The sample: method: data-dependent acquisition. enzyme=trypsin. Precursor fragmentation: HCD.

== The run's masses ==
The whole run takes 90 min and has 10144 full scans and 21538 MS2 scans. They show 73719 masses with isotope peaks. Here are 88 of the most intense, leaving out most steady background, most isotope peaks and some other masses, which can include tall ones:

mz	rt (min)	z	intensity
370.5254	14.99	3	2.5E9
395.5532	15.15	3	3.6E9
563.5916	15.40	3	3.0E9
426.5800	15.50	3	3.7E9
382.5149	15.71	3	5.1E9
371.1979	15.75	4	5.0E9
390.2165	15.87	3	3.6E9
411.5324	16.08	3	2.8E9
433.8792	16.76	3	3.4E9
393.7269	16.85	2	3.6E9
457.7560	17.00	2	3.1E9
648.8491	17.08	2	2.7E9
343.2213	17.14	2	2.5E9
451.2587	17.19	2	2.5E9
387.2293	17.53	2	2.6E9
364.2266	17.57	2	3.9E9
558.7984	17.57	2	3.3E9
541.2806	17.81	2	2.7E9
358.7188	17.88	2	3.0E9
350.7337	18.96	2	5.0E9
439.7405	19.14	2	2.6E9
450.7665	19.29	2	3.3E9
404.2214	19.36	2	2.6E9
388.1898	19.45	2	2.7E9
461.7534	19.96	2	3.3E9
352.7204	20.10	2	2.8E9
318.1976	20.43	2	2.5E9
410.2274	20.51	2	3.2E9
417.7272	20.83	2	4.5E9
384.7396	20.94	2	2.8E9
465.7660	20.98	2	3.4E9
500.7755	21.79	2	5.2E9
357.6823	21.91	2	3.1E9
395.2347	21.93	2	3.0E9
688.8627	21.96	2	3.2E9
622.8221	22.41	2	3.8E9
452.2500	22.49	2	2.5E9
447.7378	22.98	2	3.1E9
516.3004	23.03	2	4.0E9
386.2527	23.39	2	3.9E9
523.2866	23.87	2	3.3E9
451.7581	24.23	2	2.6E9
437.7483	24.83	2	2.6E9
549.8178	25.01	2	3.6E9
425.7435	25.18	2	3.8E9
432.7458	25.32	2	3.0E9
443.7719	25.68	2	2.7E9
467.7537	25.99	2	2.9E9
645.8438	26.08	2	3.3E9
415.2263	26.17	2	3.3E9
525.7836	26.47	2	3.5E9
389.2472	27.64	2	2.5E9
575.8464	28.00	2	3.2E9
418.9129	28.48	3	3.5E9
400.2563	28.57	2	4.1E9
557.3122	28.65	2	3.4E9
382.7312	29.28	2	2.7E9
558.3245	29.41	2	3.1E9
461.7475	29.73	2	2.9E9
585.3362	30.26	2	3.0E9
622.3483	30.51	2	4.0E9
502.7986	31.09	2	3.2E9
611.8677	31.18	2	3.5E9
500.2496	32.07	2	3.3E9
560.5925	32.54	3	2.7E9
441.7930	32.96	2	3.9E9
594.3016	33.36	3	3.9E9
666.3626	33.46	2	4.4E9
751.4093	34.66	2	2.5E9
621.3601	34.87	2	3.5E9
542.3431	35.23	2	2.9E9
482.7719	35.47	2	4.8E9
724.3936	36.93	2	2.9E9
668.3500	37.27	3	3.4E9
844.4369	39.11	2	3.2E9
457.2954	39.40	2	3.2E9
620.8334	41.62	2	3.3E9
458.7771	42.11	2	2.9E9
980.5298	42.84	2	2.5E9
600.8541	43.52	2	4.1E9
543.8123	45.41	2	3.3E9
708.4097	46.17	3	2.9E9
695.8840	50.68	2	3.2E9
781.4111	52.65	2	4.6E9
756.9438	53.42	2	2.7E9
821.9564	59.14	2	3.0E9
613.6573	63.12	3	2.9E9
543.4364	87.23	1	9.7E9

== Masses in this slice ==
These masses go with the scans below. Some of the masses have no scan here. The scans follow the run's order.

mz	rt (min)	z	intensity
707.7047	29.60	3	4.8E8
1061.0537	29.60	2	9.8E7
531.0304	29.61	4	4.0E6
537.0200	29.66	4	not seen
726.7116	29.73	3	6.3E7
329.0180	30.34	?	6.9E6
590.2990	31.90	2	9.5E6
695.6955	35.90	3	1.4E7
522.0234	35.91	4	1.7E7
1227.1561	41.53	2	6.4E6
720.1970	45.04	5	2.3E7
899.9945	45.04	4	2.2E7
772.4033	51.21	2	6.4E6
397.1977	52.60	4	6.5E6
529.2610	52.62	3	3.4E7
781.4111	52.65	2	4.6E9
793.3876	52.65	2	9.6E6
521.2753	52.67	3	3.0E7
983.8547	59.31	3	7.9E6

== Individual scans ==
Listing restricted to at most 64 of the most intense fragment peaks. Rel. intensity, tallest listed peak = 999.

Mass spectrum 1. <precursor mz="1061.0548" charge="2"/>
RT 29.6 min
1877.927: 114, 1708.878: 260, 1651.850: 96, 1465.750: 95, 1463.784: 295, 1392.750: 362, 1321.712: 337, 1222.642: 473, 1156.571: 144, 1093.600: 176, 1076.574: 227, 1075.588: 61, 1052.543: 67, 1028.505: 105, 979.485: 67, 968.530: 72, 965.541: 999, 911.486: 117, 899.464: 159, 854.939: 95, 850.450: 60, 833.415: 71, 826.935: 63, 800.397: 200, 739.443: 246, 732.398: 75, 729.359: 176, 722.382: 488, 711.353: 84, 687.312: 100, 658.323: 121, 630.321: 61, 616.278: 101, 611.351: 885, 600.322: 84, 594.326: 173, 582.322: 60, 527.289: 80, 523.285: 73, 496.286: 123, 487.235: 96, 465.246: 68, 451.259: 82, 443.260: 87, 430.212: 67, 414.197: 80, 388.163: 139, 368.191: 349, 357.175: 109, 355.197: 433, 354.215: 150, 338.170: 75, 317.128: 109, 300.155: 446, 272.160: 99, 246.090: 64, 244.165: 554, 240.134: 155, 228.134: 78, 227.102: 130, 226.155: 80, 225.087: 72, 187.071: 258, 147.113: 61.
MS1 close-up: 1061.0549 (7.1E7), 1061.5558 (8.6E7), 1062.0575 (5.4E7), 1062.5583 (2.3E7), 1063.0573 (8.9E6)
Fragment annotation: 147.113 y(1)+ | 187.071 b(2)+ | 226.155 y(2)-H2O+ | 227.102 int PE | 228.134 int LGG | 240.134 int PAA | 244.165 y(2)+ | 246.090 int GGM | 272.160 a(3)+ | 300.155 b(3)+ | 317.128 int GGMA | 354.215 y(3)-H2O+ | 355.197 y(3)-NH3+ | 357.175 int VEQ | 368.191 int PAAQ | 443.260 y(4)+ | 465.246 int PAAQP | 523.285 int PEKPA | 594.326 y(6)-NH3+ | 611.351 y(6)+ | 658.323 b(7)+ | 711.353 b(8)-H2O+ | 729.359 b(8)+ | 732.398 y(14)++ | 739.443 y(7)+ | 800.397 b(9)+ | 854.939 y(17)++ | 899.464 b(10)+ | 911.486 y(18)++ | 965.541 y(9)+ | 979.485 b(20)-NH3++ | 1028.505 b(11)+ | 1052.543 prec-NH3++ | 1075.588 y(10)-H2O+ | 1076.574 y(10)-NH3+ | 1093.600 y(10)+ | 1156.571 b(12)+ | 1222.642 y(11)+ | 1321.712 y(12)+ | 1392.750 y(13)+ | 1463.784 y(14)+ | 1651.850 y(16)+ | 1708.878 y(17)+ | 1877.927 b(19)+
Suggested sequence: GEILGGMAAVEQPEKPAAQPK - firm

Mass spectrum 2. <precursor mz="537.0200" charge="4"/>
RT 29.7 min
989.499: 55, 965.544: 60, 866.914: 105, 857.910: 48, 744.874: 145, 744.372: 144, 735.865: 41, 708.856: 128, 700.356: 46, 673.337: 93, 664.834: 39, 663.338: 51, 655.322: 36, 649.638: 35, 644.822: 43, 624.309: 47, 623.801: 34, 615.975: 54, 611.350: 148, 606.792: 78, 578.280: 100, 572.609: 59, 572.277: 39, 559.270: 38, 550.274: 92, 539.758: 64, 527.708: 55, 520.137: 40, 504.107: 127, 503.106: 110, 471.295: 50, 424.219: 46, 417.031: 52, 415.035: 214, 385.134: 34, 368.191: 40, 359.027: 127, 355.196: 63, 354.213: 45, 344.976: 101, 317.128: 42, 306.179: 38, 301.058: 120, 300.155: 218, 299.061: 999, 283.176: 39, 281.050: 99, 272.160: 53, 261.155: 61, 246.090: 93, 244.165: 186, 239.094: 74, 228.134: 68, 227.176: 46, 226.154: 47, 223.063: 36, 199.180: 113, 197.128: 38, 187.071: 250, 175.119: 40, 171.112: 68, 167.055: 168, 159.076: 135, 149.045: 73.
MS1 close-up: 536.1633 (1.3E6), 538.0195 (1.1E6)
Relative to scan 1, this peptide measures about 23.96 Da heavier. Shared peaks include scan 1's b(2)+, b(3)+, y(2)+, y(6)+ and y(9)+. Moved by the same mass, divided by the ion's charge: that scan's y(14)++ to 744.372, y(17)++ to 866.914.
Fragment annotation: 159.076 a(2)+ | 187.071 b(2)+ | 226.154 y(2)-H2O+ | 228.134 int LGG | 244.165 y(2)+ | 246.090 int GGM | 272.160 a(3)+ | 300.155 b(3)+ | 306.179 y(6)++ | 317.128 int GGMA | 354.213 y(3)-H2O+ | 355.196 y(3)-NH3+ | 368.191 int PAAQ | 559.270 y(16)+++ | 578.280 y(17)+++ | 611.350 y(6)+ | 615.975 y(18)+++ | 623.801 y(11)++ | 624.309 y(11)++ iso1 | 673.337 y(12)++ | 708.856 y(13)++ | 735.865 y(14)-NH3++ | 744.372 y(14)++ | 744.874 y(14)++ iso1 | 857.910 y(17)-H2O++ | 866.914 y(17)++ | 965.544 y(9)+
Suggested sequence: GEILGGMAAVEQPEKPAAQPK + an aluminium ion in place of three protons (+23.958 Da) (site open) - good

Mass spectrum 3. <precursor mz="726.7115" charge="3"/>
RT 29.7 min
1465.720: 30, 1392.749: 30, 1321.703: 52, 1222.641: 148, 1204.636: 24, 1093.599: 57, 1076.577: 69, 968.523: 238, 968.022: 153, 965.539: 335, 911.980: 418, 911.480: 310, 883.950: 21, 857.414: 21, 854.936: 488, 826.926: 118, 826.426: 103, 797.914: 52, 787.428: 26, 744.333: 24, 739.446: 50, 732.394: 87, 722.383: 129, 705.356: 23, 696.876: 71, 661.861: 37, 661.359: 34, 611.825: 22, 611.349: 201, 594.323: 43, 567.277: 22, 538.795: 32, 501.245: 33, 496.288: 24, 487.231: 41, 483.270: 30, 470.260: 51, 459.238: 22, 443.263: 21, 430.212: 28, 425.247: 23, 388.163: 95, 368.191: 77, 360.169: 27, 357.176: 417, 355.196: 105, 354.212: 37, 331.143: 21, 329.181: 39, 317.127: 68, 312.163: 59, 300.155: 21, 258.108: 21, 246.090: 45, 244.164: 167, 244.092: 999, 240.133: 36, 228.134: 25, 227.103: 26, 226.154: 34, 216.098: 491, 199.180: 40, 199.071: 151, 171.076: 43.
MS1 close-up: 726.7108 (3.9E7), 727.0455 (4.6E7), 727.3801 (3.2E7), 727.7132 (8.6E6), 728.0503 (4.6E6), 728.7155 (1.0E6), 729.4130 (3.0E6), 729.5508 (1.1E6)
Against scan 1, this peptide measures about 57.02 Da heavier. The peaks in common include scan 1's y(9)+, y(10)+, y(11)+, y(12)+, y(13)+, y(14)++, y(17)++ and y(18)++. Shifted by that mass: that scan's b(2)+ to 244.092, b(3)+ to 357.176, b(9)+ to 857.414.
Fragment annotation: 216.098 a(2)+ | 226.154 y(2)-H2O+ | 227.103 int PE | 228.134 int LGG | 240.133 int PAA | 244.092 b(2)+ | 244.164 y(2)+ | 246.090 int GGM | 258.108 int EQ | 300.155 int AVE | 317.127 int GGMA | 329.181 a(3)+ | 331.143 int GMAA | 354.212 y(3)-H2O+ | 355.196 y(3)-NH3+ | 357.176 b(3)+ | 368.191 int PAAQ | 425.247 y(4)-H2O+ | 443.263 y(4)+ | 470.260 b(4)+ | 483.270 y(9)++ | 538.795 y(10)-NH3++ | 594.323 y(6)-NH3+ | 611.349 y(6)+ | 611.825 y(11)++ | 661.359 y(12)++ | 661.861 y(12)++ iso1 | 696.876 y(13)++ | 732.394 y(14)++ | 739.446 y(7)+ | 797.914 y(15)++ | 826.426 y(16)++ | 826.926 y(16)++ iso1 | 854.936 y(17)++ | 857.414 b(9)+ | 911.480 y(18)++ | 911.980 y(18)++ iso1 | 965.539 y(9)+ | 968.022 y(19)++ | 968.523 y(19)++ iso1 | 1076.577 y(10)-NH3+ | 1093.599 y(10)+ | 1204.636 y(11)-H2O+ | 1222.641 y(11)+ | 1321.703 y(12)+ | 1392.749 y(13)+
Suggested sequence: (cam)-GEILGGMAAVEQPEKPAAQPK - tentative; alternatively GE(cam)ILGGMAAVEQPEKPAAQPK - speculative
Same sequence; the site is what is uncertain.

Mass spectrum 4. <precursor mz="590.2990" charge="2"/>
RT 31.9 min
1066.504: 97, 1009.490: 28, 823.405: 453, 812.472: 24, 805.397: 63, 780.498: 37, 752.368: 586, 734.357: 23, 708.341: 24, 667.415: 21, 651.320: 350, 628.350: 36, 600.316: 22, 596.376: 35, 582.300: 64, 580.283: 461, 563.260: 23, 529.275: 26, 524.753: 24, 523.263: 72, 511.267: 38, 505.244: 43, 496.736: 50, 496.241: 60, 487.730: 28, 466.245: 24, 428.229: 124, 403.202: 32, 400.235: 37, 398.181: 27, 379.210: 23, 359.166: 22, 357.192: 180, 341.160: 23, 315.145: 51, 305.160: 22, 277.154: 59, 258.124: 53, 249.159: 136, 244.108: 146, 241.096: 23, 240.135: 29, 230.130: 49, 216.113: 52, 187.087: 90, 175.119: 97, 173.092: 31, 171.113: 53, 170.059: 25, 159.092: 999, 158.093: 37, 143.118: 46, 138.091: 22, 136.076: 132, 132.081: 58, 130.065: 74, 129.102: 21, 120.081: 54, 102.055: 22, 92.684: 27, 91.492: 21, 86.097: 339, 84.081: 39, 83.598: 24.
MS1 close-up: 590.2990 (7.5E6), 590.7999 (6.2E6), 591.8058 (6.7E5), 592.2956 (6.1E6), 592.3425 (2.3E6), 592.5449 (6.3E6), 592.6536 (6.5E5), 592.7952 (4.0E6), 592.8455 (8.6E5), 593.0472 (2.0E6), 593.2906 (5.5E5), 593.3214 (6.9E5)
Fragment annotation: 86.097 imm. L/I | 120.081 imm. F | 143.118 a(2)+ | 158.093 y(1)-NH3+ | 159.092 imm. W | 171.113 b(2)+ | 173.092 int AT | 175.119 y(1)+ | 216.113 int GW-CO | 230.130 int WA-CO | 244.108 int GW | 258.124 int WA | 305.160 y(2)-NH3+ | 315.145 int GWA | 357.192 b(3)+ | 379.210 y(3)+ | 400.235 a(4)+ | 403.202 y(9)-H2O++ | 428.229 b(4)+ | 466.245 y(4)+ | 496.241 y(10)-H2O++ | 496.736 y(10)-NH3++ | 505.244 y(10)++ | 511.267 b(5)-H2O+ | 523.263 y(5)+ | 524.753 y(11)-H2O++ | 529.275 b(5)+ | 563.260 y(6)-NH3+ | 580.283 y(6)+ | 582.300 b(6)-H2O+ | 600.316 b(6)+ | 651.320 y(7)+ | 734.357 y(8)-H2O+ | 752.368 y(8)+ | 805.397 y(9)-H2O+ | 823.405 y(9)+ | 1009.490 y(10)+ | 1066.504 y(11)+
Suggested sequence: LGWATAGGSGFR - firm

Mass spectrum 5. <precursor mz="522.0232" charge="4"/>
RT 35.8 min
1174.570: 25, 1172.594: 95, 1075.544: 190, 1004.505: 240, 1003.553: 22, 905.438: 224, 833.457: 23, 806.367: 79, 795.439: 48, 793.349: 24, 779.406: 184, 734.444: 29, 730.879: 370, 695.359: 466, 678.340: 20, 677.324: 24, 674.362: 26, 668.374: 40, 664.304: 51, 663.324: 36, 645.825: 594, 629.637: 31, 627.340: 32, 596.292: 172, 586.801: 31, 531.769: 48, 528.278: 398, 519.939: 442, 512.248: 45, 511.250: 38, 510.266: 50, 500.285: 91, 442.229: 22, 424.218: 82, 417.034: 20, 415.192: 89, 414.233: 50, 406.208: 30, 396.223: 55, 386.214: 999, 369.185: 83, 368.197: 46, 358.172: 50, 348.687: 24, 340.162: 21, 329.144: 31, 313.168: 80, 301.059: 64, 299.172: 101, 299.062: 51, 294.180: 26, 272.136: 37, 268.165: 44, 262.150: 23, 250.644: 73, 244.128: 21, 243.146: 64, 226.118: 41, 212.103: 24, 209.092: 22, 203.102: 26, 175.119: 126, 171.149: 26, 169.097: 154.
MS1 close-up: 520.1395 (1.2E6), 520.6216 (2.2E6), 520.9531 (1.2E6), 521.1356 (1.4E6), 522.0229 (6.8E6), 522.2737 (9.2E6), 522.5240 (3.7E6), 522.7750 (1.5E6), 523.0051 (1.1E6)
Fragment annotation: 169.097 int PA | 175.119 y(1)+ | 212.103 int PN | 226.118 b(2)-NH3+ | 243.146 b(2)+ | 244.128 int KD | 268.165 int GIP | 272.136 y(2)-NH3+ | 313.168 b(6)++ | 340.162 b(3)-H2O+ | 348.687 b(7)++ | 358.172 b(3)+ | 369.185 y(3)-NH3+ | 386.214 y(3)+ | 414.233 int KDGI | 415.192 b(4)+ | 500.285 a(5)+ | 510.266 b(5)-H2O+ | 511.250 b(5)-NH3+ | 519.939 y(13)+++ | 528.278 b(5)+ | 531.769 y(8)++ | 596.292 y(9)++ | 645.825 y(10)++ | 664.304 y(5)+ | 695.359 y(11)++ | 730.879 y(12)++ | 779.406 y(13)++ | 793.349 y(6)+ | 795.439 b(8)+
Suggested sequence: NKDGIPAVVERLEYDPNR - firm

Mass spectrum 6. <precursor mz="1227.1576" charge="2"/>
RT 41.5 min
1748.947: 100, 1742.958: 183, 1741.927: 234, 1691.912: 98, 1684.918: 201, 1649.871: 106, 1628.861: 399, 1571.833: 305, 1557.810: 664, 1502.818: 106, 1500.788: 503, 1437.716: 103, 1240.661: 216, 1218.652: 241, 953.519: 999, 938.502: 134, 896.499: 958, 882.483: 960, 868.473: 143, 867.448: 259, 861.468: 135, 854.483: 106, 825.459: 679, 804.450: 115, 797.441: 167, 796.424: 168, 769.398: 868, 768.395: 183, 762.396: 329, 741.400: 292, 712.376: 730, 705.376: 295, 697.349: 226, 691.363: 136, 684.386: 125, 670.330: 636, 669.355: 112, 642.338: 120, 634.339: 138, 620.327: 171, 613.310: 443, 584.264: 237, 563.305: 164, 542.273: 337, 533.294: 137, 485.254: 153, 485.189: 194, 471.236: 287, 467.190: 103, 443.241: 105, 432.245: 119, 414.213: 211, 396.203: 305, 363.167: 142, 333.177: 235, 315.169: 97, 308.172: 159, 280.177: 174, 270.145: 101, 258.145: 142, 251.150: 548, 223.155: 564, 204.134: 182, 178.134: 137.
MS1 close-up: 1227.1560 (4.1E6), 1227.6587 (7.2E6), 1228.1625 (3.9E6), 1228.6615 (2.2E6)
Fragment annotation: no assignments
Suggested sequence: unknown

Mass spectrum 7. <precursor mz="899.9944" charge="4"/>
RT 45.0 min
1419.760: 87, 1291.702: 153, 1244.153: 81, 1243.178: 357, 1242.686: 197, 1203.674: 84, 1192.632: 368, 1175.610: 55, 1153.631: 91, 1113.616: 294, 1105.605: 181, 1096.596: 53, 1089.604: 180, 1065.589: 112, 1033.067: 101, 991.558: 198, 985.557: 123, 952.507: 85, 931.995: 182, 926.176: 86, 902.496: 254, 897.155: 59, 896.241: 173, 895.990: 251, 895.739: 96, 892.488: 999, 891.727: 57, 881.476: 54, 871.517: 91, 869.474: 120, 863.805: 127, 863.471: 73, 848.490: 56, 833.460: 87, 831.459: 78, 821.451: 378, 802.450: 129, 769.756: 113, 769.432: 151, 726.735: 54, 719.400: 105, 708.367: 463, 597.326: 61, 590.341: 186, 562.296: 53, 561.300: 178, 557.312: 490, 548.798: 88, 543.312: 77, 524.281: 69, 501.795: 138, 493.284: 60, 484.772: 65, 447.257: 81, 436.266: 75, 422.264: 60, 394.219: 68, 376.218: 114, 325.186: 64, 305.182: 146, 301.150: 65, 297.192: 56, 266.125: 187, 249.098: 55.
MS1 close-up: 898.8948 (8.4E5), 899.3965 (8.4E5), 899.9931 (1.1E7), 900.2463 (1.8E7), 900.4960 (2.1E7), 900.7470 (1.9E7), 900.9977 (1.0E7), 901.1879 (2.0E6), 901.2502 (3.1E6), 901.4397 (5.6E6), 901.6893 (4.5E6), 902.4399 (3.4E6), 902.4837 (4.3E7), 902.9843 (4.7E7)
Fragment annotation: 249.098 b(2)-NH3+ | 266.125 b(2)+ | 301.150 int VSN | 305.182 y(3)+ | 325.186 int PGGI | 376.218 y(4)+ | 394.219 b(3)+ | 436.266 b(8)++ | 447.257 y(5)+ | 484.772 b(9)-NH3++ | 493.284 b(9)++ | 524.281 int PALNQ | 548.798 b(10)-NH3++ | 557.312 b(10)++ | 561.300 y(6)+ | 590.341 b(5)+ | 597.326 b(11)-NH3++ | 708.367 y(7)+ | 719.400 b(14)++ | 726.735 b(21)+++ | 769.432 b(22)+++ | 802.450 y(16)++ | 821.451 y(8)+ | 831.459 b(24)+++ | 833.460 b(16)++ | 869.474 b(25)+++ | 871.517 b(8)+ | 892.488 y(9)+ | 895.739 prec-NH3++++ | 895.990 prec-NH3++++ iso1 | 896.241 prec-NH3++++ iso2 | 926.176 b(27)+++ | 985.557 b(9)+ | 991.558 y(10)+ | 1033.067 b(20)++ | 1089.604 b(21)++ | 1096.596 b(10)-NH3+ | 1105.605 y(11)+ | 1113.616 b(10)+ | 1153.631 b(22)++ | 1175.610 y(12)-NH3+ | 1192.632 y(12)+ | 1242.686 y(25)++ | 1243.178 y(25)++ iso1 | 1291.702 y(13)+ | 1419.760 y(14)+
Suggested sequence: HQKPVPALNQPGGIVEKEAAIQVSNVAIFNAATGK - firm

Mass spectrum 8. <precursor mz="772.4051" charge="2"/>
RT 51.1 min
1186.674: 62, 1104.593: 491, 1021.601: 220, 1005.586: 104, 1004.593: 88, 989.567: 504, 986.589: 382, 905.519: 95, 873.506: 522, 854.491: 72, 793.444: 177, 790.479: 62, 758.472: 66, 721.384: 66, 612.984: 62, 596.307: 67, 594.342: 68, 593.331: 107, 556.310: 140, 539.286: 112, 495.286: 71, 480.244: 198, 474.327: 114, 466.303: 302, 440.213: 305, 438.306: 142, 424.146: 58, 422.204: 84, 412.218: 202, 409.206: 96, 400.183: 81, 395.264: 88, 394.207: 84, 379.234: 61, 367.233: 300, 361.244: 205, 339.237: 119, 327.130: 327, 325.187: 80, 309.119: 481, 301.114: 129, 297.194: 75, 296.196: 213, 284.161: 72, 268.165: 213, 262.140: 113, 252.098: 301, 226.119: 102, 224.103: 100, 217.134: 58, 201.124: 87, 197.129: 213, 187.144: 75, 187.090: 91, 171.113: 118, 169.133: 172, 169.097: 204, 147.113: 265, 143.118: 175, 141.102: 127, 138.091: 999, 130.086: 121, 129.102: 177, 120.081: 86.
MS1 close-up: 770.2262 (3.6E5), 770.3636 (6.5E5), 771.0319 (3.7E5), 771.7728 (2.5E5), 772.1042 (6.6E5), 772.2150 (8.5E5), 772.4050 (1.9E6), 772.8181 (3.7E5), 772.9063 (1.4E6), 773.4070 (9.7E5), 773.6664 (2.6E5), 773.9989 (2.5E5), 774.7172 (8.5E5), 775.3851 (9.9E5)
Fragment annotation: 120.081 imm. F | 129.102 y(1)-H2O+ | 130.086 y(1)-NH3+ | 147.113 y(1)+ | 252.098 b(3)-H2O+ | 262.140 y(2)+ | 284.161 int PVS | 309.119 b(4)-H2O+ | 327.130 b(4)+ | 409.206 y(3)+ | 412.218 a(5)+ | 422.204 b(5)-H2O+ | 440.213 b(5)+ | 480.244 y(4)+ | 495.286 y(9)++ | 593.331 y(5)+ | 793.444 y(7)+ | 989.567 y(9)+ | 1104.593 y(10)+
Suggested sequence: D(-h2o)ATGIDPVSLIAFDK - tentative; alternatively DAT(-h2o)GIDPVSLIAFDK - speculative
Same sequence; the site is what is uncertain.

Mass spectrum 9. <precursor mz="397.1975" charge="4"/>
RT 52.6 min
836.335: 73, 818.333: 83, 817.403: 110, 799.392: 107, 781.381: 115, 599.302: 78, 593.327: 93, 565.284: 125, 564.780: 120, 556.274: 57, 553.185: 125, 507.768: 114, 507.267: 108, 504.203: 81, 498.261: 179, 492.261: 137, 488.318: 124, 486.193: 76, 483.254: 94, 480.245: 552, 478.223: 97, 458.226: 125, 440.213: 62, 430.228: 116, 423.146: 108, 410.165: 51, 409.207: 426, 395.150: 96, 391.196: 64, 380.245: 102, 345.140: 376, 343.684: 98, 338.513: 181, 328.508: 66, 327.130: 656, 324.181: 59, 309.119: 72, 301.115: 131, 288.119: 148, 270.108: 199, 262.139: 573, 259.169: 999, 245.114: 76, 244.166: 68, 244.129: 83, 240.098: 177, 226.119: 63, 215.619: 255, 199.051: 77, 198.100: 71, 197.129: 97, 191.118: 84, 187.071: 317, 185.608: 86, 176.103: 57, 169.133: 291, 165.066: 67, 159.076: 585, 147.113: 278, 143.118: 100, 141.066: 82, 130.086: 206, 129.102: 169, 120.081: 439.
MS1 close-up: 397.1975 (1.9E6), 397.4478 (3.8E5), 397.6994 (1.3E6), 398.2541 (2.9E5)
Fragment annotation: no assignments
Suggested sequence: no reliable match

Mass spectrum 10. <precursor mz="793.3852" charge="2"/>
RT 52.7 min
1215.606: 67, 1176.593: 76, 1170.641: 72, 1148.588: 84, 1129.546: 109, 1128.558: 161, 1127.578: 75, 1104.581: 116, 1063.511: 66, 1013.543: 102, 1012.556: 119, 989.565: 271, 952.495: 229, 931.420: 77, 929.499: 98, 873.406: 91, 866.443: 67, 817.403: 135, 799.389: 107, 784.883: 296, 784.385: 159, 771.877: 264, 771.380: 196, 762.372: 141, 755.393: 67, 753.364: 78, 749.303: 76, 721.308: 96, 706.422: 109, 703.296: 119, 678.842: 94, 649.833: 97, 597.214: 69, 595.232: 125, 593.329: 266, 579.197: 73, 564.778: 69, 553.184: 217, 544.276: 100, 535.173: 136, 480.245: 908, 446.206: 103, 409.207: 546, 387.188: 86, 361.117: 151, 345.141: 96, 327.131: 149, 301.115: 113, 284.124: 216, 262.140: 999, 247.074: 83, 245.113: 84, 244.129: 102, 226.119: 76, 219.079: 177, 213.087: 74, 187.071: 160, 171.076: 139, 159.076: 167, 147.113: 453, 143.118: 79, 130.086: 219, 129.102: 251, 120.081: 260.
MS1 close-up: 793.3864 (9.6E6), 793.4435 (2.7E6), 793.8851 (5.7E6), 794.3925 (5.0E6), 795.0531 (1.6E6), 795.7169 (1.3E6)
Fragment annotation: 120.081 imm. F | 129.102 y(1)-H2O+ | 130.086 y(1)-NH3+ | 147.113 y(1)+ | 159.076 a(2)+ | 187.071 b(2)+ | 244.129 y(2)-H2O+ | 245.113 y(2)-NH3+ | 262.140 y(2)+ | 327.131 b(4)-H2O+ | 345.141 b(4)+ | 409.207 y(3)+ | 480.245 y(4)+ | 564.778 y(10)++ | 579.197 b(6)-H2O+ | 593.329 y(5)+ | 597.214 b(6)+ | 649.833 y(12)++ | 784.385 prec-H2O++ | 784.883 prec-H2O++ iso1 | 989.565 y(9)+ | 1128.558 y(10)+
Suggested sequence: DATGIDPVSLIAFDK with an aluminium ion in place of three protons (+23.958 Da); the site is not settled - good

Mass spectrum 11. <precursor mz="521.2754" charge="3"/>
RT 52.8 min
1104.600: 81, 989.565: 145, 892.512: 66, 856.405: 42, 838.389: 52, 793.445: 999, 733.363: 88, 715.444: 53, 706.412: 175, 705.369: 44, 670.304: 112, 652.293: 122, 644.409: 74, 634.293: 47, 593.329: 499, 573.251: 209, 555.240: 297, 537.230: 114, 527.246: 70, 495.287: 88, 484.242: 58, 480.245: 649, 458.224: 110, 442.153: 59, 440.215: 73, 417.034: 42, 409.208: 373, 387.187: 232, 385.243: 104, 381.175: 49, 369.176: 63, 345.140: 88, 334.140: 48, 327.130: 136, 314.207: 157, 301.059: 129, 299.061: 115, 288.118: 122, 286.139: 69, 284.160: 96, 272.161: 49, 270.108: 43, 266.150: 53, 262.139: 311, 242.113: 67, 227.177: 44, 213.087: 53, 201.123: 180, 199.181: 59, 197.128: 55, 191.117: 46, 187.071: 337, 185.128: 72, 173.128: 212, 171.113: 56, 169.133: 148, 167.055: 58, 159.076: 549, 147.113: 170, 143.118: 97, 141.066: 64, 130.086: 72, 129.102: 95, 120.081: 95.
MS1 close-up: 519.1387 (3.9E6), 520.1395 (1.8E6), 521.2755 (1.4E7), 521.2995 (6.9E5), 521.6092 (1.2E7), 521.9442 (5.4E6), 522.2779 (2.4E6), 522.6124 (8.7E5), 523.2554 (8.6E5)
Relative to scan 10, this peptide measures about 23.95 Da lighter. The peaks in common include scan 10's b(2)+, b(4)+, y(1)+, y(2)+, y(3)+, y(4)+, y(5)+ and y(9)+. Moved by the same mass: that scan's b(6)+ to 573.251, y(10)+ to 1104.600.
Fragment annotation: 120.081 imm. F | 129.102 y(1)-H2O+ | 130.086 y(1)-NH3+ | 143.118 int GI-CO | 147.113 y(1)+ | 159.076 a(2)+ | 169.133 int PV-CO | 171.113 int GI | 173.128 int SL-CO | 185.128 int IA | 187.071 b(2)+ | 197.128 int PV | 199.181 int LI-CO | 201.123 int SL | 213.087 int DP | 227.177 int LI | 262.139 y(2)+ | 266.150 int PVS-H2O | 270.108 b(3)-H2O+ | 272.161 int TGI | 284.160 int PVS | 286.139 int GID | 288.118 b(3)+ | 314.207 int SLI | 327.130 b(4)-H2O+ | 334.140 int AFD | 345.140 b(4)+ | 385.243 int SLIA | 387.187 int TGID | 409.208 y(3)+ | 440.215 b(5)-H2O+ | 458.224 b(5)+ | 480.245 y(4)+ | 495.287 y(9)++ | 555.240 b(6)-H2O+ | 573.251 b(6)+ | 593.329 y(5)+ | 652.293 b(7)-H2O+ | 670.304 b(7)+ | 706.412 y(6)+ | 793.445 y(7)+ | 838.389 b(9)-H2O+ | 856.405 b(9)+ | 892.512 y(8)+ | 989.565 y(9)+ | 1104.600 y(10)+
Suggested sequence: DATGIDPVSLIAFDK - firm

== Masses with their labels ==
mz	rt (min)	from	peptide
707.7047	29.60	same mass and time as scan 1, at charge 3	GEILGGMAAVEQPEKPAAQPK
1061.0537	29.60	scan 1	GEILGGMAAVEQPEKPAAQPK
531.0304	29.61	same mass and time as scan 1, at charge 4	GEILGGMAAVEQPEKPAAQPK
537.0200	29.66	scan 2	GEILGGMAAVEQPEKPAAQPK + an aluminium ion in place of three protons (+23.958 Da) (site open)
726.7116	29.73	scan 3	(cam)-GEILGGMAAVEQPEKPAAQPK (uncertain)
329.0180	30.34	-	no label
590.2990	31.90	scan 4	LGWATAGGSGFR
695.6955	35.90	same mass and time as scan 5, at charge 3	NKDGIPAVVERLEYDPNR
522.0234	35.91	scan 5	NKDGIPAVVERLEYDPNR
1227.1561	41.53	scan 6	no label
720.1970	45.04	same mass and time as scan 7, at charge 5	HQKPVPALNQPGGIVEKEAAIQVSNVAIFNAATGK
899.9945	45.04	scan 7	HQKPVPALNQPGGIVEKEAAIQVSNVAIFNAATGK
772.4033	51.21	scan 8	D(-h2o)ATGIDPVSLIAFDK (site uncertain)
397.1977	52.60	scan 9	no label
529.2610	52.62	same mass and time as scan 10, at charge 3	DATGIDPVSLIAFDK, carrying an aluminium ion in place of three protons (+23.958 Da) at an undetermined site
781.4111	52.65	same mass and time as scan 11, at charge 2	DATGIDPVSLIAFDK
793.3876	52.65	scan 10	DATGIDPVSLIAFDK with an aluminium ion in place of three protons (+23.958 Da) (unlocalised)
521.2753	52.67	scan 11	DATGIDPVSLIAFDK
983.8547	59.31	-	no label